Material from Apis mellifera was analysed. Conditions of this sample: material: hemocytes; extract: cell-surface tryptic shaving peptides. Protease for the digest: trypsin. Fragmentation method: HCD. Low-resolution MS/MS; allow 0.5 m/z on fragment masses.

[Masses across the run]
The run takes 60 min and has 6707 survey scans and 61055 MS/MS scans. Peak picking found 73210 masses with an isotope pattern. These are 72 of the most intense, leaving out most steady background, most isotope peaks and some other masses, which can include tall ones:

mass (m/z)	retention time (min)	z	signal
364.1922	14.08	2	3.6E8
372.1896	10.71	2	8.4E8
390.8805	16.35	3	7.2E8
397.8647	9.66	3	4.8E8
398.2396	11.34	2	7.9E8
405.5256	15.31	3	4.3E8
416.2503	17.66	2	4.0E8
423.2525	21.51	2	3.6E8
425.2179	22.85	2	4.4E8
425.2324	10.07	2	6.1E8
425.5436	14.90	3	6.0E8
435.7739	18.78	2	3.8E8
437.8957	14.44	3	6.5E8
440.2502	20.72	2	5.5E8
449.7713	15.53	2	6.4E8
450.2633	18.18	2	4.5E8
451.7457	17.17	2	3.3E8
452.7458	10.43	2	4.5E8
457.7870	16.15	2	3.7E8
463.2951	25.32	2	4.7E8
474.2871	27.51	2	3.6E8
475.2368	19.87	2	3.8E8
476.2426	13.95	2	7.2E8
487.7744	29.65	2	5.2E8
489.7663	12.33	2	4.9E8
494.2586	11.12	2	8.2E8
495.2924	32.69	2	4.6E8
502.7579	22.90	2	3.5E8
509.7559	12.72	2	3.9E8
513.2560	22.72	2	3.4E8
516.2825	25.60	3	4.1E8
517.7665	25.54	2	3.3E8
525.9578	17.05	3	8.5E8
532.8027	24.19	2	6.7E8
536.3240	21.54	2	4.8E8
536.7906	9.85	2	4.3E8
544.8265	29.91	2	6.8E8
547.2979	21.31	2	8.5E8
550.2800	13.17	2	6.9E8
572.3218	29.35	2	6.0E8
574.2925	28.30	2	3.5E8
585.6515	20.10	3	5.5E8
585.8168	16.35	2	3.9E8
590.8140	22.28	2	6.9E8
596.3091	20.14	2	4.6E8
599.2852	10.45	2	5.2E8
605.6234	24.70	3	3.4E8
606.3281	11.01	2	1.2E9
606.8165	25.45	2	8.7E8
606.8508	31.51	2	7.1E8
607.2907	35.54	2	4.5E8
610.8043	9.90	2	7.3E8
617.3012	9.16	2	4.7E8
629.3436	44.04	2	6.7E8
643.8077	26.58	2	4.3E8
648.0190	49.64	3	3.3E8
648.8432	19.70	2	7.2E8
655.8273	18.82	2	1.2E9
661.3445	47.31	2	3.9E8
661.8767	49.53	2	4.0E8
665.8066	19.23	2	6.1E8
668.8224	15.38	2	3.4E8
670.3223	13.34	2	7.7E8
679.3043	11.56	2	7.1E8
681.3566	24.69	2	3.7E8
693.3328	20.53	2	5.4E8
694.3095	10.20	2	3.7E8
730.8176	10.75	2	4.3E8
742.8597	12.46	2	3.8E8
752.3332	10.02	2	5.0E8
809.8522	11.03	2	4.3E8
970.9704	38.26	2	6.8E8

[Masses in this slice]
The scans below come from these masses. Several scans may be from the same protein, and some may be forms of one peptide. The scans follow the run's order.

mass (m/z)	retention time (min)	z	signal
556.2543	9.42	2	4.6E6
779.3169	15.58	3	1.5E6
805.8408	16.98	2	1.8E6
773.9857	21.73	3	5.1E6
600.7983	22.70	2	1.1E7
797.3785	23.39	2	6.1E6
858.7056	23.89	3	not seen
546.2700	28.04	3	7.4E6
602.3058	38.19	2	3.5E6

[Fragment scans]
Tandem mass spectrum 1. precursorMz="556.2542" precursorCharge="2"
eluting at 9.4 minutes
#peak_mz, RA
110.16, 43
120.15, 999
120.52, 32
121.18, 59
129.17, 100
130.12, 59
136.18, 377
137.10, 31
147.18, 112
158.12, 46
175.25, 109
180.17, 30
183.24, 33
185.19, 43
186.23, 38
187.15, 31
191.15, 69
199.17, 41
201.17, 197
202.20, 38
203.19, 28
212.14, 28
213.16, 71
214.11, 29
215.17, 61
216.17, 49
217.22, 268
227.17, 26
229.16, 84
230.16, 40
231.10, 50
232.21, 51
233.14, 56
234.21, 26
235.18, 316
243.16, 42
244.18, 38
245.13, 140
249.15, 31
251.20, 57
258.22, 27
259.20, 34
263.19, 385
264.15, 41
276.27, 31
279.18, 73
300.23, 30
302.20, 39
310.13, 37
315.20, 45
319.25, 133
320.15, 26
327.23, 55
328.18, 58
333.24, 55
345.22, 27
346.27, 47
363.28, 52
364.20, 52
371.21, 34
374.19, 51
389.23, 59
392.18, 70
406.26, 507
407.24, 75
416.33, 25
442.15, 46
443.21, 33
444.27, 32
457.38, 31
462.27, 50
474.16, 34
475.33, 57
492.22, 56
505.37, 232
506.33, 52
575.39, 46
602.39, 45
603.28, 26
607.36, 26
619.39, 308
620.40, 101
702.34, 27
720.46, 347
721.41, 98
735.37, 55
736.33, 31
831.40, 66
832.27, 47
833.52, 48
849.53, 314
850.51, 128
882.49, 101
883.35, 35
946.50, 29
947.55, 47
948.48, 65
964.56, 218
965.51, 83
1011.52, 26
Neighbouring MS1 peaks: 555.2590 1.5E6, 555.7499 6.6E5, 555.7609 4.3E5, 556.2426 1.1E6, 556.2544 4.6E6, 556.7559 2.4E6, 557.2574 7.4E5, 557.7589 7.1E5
Fragment assignments: 175.25 y1 +R | 232.21 y2 +G | 319.25 y3 +S | 406.26 y4 +S | 505.37 y5 +V | 619.39 y6 +N | 720.46 y7 +T | 849.53 y8 +E | 964.56 y9 +D | 263.19 b2 +FD | 392.18 b3 +E | 607.36 b5 +TN | 215.17 y2-NH3 | 302.20 y3-NH3 | 389.23 y4-NH3 | 602.39 y6-NH3 | 946.50 y9-H2O | 245.13 b2-H2O | 374.19 b3-H2O | 475.33 b4-H2O | 235.18 a2 | 364.20 a3 | 407.24 y4 13C | 506.33 y5 13C | 620.40 y6 13C | 721.41 y7 13C | 850.51 y8 13C | 965.51 y9 13C
Shortlist:
1. FDETNVSSGR: confident

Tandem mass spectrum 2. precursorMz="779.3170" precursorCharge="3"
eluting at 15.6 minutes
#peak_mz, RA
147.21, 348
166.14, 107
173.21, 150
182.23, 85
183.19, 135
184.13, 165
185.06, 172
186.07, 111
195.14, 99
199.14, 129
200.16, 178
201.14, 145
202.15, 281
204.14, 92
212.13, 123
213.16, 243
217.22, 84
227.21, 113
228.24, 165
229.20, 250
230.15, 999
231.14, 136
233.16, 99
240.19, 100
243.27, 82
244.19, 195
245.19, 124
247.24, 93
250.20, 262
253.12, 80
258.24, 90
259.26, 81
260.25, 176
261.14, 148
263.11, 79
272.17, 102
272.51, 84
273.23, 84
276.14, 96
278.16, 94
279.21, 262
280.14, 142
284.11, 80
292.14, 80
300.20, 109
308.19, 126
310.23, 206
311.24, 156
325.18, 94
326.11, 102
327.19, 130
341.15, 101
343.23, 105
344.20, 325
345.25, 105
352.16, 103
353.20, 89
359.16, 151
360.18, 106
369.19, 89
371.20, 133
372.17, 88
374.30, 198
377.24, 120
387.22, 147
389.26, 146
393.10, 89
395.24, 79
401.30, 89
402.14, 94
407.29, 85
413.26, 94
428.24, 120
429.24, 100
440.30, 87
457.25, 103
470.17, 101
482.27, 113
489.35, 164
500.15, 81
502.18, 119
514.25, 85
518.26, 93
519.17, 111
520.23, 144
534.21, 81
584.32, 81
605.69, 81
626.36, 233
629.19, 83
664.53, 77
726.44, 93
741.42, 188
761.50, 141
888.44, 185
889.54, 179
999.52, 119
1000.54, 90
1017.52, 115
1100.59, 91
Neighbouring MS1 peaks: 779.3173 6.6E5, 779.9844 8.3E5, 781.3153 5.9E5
Fragment assignments: 147.21 y1 +K | 260.25 y2 +I | 374.30 y3 +N | 489.35 y4 +D | 626.36 y5 +H | 741.42 y6 +D | 888.44 y7 +F | 761.50 y12²⁺ | 230.15 b2 +ND | 344.20 b3 +N | 457.25 b4 +L | 243.27 y2-NH3 | 999.52 y8-NH3 | 212.13 b2-H2O | 327.19 b3-NH3 | 202.15 a2 | 1000.54 y8-NH3 13C
Shortlist:
1. NDNLNDEDDQM(ox)QFDHDNIK: confident

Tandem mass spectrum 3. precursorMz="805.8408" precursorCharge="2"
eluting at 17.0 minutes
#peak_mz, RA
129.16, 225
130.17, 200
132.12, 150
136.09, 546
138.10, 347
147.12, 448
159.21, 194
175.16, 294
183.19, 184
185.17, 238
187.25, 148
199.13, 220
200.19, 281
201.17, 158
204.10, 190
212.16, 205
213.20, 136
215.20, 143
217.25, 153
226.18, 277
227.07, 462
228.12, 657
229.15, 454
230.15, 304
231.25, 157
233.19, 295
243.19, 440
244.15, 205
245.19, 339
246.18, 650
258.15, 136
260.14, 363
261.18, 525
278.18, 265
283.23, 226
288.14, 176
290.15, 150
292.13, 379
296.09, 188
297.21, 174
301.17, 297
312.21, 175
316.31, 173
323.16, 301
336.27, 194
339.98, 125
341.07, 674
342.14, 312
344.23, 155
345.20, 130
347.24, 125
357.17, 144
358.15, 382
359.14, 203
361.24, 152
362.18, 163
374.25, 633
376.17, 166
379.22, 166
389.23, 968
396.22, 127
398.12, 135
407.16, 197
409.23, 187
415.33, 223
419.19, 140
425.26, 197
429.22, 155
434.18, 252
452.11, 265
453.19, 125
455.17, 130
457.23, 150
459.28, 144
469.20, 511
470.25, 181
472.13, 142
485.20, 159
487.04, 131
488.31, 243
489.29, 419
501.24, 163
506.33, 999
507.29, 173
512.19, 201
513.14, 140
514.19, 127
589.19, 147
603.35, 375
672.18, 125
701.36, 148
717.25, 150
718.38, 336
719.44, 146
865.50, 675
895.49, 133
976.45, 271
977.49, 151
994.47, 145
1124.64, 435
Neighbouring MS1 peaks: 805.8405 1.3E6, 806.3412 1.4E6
Fragment assignments: 147.12 y1 +K | 260.14 y2 +I | 374.25 y3 +N | 489.29 y4 +D | 603.35 y5 +N | 718.38 y6 +D | 865.50 y7 +F | 1124.64 y9 +MQ | 245.19 b2 +ED | 359.14 b3 +N | 129.16 y1-H2O | 701.36 y6-NH3 | 976.45 y8-NH3 | 227.07 b2-H2O | 341.07 b3-H2O | 469.20 b4-H2O | 459.28 a4 | 719.44 y6 13C | 977.49 y8-NH3 13C
Shortlist:
1. EDNQMQFDNDNIK: confident

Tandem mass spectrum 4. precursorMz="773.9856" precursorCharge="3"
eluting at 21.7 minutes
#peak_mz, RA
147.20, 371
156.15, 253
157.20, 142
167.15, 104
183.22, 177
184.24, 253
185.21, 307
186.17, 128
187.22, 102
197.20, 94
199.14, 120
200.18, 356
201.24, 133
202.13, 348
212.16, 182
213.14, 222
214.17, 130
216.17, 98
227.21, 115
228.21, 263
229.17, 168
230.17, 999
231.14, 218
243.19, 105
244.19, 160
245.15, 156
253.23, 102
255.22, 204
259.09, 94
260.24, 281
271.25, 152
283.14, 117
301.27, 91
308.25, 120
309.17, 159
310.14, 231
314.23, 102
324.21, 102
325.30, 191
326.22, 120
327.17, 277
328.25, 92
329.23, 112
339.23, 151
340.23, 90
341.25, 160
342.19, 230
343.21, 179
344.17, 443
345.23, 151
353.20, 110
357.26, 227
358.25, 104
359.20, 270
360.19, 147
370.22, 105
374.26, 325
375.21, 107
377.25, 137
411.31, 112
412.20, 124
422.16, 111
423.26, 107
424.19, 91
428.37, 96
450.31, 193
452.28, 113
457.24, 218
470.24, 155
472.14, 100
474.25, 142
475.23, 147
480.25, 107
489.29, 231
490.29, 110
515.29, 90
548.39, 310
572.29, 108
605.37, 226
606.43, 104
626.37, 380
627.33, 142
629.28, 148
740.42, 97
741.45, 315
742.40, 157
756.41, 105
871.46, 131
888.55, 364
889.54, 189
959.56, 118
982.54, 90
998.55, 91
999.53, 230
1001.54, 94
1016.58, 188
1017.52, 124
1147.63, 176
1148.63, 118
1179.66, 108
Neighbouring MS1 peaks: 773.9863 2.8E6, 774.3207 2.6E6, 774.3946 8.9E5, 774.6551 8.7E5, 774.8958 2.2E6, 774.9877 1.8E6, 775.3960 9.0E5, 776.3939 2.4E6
Relative to scan 2, the neutral mass is about 15.99 Da lighter. The peaks in common include scan 2's b4, y1, y2, y3, y4, y5, y6 and y7.
Fragment assignments: 147.20 y1 +K | 260.24 y2 +I | 374.26 y3 +N | 489.29 y4 +D | 626.37 y5 +H | 741.45 y6 +D | 888.55 y7 +F | 1016.58 y8 +Q | 1147.63 y9 +M | 230.17 b2 +ND | 344.17 b3 +N | 457.24 b4 +L | 243.19 y2-NH3 | 357.26 y3-NH3 | 871.46 y7-NH3 | 998.55 y8-H2O | 999.53 y8-NH3 | 213.14 b2-NH3 | 327.17 b3-NH3 | 202.13 a2 | 375.21 y3 13C | 627.33 y5 13C | 742.40 y6 13C | 889.54 y7 13C | 1017.52 y8 13C | 1148.63 y9 13C
Shortlist:
1. NDNLNDEDDQMQFDHDNIK: confident

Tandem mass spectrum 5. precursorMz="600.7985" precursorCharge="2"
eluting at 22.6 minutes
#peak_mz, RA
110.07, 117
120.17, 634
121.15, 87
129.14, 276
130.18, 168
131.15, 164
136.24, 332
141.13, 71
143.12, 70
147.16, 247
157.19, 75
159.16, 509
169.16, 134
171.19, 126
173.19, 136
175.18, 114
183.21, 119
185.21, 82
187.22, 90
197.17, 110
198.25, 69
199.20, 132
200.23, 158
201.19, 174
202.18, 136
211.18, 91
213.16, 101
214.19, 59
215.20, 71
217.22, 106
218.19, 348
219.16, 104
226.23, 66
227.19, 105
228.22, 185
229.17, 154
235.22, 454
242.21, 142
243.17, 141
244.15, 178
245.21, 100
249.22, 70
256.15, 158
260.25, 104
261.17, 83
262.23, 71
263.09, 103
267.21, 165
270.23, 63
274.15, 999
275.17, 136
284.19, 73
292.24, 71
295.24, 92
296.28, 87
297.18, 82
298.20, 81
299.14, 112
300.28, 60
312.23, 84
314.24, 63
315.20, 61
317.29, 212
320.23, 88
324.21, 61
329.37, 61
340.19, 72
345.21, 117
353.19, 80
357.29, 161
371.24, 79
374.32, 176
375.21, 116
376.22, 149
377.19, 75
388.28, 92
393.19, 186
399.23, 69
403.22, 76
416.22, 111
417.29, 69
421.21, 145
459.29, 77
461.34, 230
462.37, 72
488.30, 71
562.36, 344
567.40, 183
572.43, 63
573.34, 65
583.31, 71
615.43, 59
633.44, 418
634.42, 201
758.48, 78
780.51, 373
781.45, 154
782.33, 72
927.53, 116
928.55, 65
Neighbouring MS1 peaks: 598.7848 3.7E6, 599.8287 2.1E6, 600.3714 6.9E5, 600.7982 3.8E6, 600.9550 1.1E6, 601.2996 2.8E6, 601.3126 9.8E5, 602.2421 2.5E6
Fragment assignments: 147.16 y1 +K | 218.19 y2 +A | 317.29 y3 +V | 374.32 y4 +G | 461.34 y5 +S | 562.36 y6 +T | 633.44 y7 +A | 780.51 y8 +F | 927.53 y9 +F | 159.16 b2 +TG | 274.15 b3 +D | 421.21 b4 +F | 129.14 y1-H2O | 200.23 y2-H2O | 201.19 y2-NH3 | 357.29 y4-NH3 | 615.43 y7-H2O | 141.13 b2-H2O | 256.15 b3-H2O | 403.22 b4-H2O | 393.19 a4 | 120.17 imm. F | 462.37 y5 13C | 634.42 y7 13C | 781.45 y8 13C | 928.55 y9 13C
Shortlist:
1. TGDFFATSGVAK: confident

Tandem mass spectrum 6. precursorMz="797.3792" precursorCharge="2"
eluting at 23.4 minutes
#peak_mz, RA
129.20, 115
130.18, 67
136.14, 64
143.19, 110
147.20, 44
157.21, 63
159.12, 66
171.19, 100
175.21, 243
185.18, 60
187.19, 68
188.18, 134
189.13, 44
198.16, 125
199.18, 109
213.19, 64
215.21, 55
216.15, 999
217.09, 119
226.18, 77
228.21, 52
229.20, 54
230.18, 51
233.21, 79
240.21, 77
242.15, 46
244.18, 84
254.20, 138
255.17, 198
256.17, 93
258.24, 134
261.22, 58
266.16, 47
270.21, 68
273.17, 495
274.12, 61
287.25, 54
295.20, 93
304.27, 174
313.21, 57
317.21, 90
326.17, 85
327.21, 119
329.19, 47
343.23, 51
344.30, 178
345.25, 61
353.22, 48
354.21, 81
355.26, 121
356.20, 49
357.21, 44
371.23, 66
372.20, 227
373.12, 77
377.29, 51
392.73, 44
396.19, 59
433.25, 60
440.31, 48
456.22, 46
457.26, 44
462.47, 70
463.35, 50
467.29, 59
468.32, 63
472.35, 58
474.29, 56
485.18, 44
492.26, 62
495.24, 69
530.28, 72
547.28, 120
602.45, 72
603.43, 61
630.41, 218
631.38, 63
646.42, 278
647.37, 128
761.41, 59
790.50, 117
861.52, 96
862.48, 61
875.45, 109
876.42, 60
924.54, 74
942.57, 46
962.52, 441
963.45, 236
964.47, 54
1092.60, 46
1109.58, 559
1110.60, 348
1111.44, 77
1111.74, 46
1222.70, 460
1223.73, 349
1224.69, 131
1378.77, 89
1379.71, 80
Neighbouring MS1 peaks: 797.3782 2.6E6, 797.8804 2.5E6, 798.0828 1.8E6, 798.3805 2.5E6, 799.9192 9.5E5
Fragment assignments: 175.21 y1 +R | 304.27 y2 +E | 433.25 y3 +E | 547.28 y4 +N | 646.42 y5 +V | 761.41 y6 +D | 875.45 y7 +N | 962.52 y8 +S | 1109.58 y9 +F | 1222.70 y10 +L | 1378.77 y12 +GV | 216.15 b2 +NT | 273.17 b3 +G | 372.20 b4 +V | 157.21 y1-H2O | 287.25 y2-NH3 | 530.28 y4-NH3 | 1092.60 y9-NH3 | 198.16 b2-H2O | 255.17 b3-H2O | 354.21 b4-H2O | 355.26 b4-NH3 | 467.29 b5-H2O | 468.32 b5-NH3 | 188.18 a2 | 344.30 a4 | 373.12 b4 13C | 647.37 y5 13C | 876.42 y7 13C | 963.45 y8 13C | 1110.60 y9 13C | 1223.73 y10 13C | 1379.71 y12 13C
Shortlist:
1. NTGVLFSNDVNEER: confident

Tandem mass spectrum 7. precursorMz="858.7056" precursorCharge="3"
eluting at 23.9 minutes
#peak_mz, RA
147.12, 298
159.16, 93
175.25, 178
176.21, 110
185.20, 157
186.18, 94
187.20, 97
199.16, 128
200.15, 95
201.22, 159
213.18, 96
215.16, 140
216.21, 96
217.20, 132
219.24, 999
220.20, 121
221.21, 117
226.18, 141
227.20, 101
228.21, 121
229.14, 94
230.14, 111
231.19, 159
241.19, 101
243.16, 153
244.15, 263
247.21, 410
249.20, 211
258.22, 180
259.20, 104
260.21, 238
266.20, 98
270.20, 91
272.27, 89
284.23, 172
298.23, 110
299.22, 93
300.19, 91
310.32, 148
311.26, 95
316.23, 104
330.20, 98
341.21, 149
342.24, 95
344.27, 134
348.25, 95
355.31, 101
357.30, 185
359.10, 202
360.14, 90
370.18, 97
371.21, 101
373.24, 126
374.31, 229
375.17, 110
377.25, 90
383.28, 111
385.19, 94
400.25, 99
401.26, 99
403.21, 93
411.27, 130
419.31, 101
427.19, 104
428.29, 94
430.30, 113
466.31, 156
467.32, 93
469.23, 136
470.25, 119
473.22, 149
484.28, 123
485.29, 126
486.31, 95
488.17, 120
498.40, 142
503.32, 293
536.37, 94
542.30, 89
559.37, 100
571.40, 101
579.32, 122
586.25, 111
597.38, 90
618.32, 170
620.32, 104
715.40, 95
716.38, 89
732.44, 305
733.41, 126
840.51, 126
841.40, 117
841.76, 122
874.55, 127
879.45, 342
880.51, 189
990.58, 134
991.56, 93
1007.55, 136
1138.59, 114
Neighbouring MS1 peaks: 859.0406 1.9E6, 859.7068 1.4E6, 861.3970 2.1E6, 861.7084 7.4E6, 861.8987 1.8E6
Fragment assignments: 147.12 y1 +K | 260.21 y2 +I | 374.31 y3 +N | 503.32 y4 +E | 618.32 y5 +D | 732.44 y6 +N | 879.45 y7 +F | 1007.55 y8 +Q | 1138.59 y9 +M | 247.21 b2 +VF | 348.25 b3 +T | 597.38 b11²⁺ | 485.29 y4-H2O | 715.40 y6-NH3 | 330.20 b3-H2O | 219.24 a2 | 733.41 y6 13C | 880.51 y7 13C
Shortlist:
1. VFTN(deam)GNSNDKDDQMQFNDENIK: tentative
2. VFTNGN(deam)SNDKDDQMQFNDENIK: doubtful
3. VFTNGNSN(deam)DKDDQMQFNDENIK: doubtful

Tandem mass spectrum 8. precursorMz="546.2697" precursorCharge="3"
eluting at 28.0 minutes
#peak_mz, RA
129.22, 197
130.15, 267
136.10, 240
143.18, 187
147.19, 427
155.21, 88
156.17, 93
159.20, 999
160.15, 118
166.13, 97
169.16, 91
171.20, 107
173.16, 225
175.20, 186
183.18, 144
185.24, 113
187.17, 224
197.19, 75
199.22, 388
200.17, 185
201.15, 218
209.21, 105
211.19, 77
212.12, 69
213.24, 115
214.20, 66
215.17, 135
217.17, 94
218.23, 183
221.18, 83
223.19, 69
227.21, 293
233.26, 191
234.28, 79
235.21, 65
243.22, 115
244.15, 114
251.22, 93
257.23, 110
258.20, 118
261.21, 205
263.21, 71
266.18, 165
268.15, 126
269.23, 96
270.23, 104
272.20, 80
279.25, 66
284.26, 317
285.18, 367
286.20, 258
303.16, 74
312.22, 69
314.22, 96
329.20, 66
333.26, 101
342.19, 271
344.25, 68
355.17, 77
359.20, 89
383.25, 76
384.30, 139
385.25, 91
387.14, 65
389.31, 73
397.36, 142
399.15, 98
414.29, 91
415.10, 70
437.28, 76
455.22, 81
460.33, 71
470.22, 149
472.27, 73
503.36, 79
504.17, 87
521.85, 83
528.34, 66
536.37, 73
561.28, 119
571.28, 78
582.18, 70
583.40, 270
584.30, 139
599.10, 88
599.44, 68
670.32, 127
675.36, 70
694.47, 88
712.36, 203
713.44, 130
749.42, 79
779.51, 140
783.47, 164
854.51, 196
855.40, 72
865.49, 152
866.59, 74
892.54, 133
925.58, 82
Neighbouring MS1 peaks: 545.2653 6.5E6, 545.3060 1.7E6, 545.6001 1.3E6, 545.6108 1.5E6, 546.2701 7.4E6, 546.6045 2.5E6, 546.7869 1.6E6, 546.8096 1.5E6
Fragment assignments: 147.19 y1 +K | 284.26 y2 +H | 397.36 y3 +L | 199.22 y3²⁺ | 583.40 y4 +W | 783.47 y6 +AE | 211.19 b2 +IP | 455.22 b4 +ED | 130.15 y1-NH3 | 266.18 y2-H2O | 694.47 y5-H2O | 437.28 b4-H2O | 183.18 a2 | 312.22 a3 | 712.36 b6 or y5 | 854.51 y7 or b8 | 925.58 y8 or b9 | 159.20 imm. W | 584.30 y4 13C
Shortlist:
1. IPEDQEAAAEWLHK: confident

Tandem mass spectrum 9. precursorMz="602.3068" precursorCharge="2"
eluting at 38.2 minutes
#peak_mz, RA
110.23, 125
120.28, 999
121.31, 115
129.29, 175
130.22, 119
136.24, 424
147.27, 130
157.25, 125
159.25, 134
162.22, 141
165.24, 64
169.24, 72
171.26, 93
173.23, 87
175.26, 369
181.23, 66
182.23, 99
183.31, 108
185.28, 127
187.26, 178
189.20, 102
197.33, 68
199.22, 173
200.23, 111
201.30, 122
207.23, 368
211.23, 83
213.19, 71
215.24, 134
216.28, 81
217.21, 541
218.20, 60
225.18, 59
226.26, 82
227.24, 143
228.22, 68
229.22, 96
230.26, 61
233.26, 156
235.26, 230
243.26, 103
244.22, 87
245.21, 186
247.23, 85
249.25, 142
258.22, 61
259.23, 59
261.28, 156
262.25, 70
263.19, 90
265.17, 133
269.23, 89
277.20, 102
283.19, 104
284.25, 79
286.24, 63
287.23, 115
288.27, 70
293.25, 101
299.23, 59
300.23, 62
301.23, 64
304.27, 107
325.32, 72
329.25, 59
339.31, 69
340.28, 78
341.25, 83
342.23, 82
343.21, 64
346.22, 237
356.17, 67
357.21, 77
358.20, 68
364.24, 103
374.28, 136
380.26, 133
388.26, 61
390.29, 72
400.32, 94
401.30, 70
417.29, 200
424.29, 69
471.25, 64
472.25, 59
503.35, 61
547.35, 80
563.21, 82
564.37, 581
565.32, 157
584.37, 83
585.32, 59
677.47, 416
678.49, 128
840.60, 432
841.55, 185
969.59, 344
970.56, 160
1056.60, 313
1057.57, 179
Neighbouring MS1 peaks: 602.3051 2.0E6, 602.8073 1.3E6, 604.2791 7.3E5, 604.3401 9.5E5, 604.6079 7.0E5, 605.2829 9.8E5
Fragment assignments: 175.26 y1 +R | 304.27 y2 +E | 417.29 y3 +L | 564.37 y4 +F | 677.47 y5 +I | 339.31 y5²⁺ | 840.60 y6 +Y | 969.59 y7 +E | 1056.60 y8 +S | 235.26 b2 +FS | 364.24 b3 +E | 157.25 y1-H2O | 286.24 y2-H2O | 287.23 y2-NH3 | 400.32 y3-NH3 | 547.35 y4-NH3 | 217.21 b2-H2O | 346.22 b3-H2O | 207.23 a2 | 136.24 imm. Y | 565.32 y4 13C | 678.49 y5 13C | 841.55 y6 13C | 970.56 y7 13C | 1057.57 y8 13C
Shortlist:
1. FSEYIFLER: confident

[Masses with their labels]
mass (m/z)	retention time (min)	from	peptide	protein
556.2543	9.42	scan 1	FDETNVSSGR	25S rRNA (Cytosine-C(5))-methyltransferase nop2 (A0A7M7IJF7)
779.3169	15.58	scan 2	NDNLNDEDDQM(ox)QFDHDNIK	25S rRNA (Cytosine-C(5))-methyltransferase nop2 (A0A7M7IJF7)
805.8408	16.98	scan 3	EDNQMQFDNDNIK	25S rRNA (Cytosine-C(5))-methyltransferase nop2 (A0A7M7IJF7)
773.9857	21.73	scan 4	NDNLNDEDDQMQFDHDNIK	25S rRNA (Cytosine-C(5))-methyltransferase nop2 (A0A7M7IJF7)
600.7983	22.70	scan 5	TGDFFATSGVAK	1-acyl-sn-glycerol-3-phosphate acyltransferase gamma (A0A7M7L6Q7)
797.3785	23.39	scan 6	NTGVLFSNDVNEER	25S rRNA (Cytosine-C(5))-methyltransferase nop2 (A0A7M7IJF7)
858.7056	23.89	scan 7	VFTN(deam)GNSNDKDDQMQFNDENIK (uncertain)	25S rRNA (Cytosine-C(5))-methyltransferase nop2 (A0A7M7IJF7)
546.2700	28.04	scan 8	IPEDQEAAAEWLHK	1-acyl-sn-glycerol-3-phosphate acyltransferase gamma (A0A7M7L6Q7)
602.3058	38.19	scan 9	FSEYIFLER	1-acyl-sn-glycerol-3-phosphate acyltransferase gamma (A0A7M7L6Q7)

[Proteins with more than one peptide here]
- Scans 1, 2, 3, 4, 6 and 7: 5 peptides of 25S rRNA (Cytosine-C(5))-methyltransferase nop2 (LOC726212, A0A7M7IJF7). These scans cover residues 7-16, 102-123, 146-158, 176-194 and 519-532 of its 713 residues.
- Scans 5, 8 and 9: 3 peptides of 1-acyl-sn-glycerol-3-phosphate acyltransferase gamma (LOC552566, A0A7M7L6Q7). These scans cover residues 158-166, 285-298 and 313-324 of its 402 residues.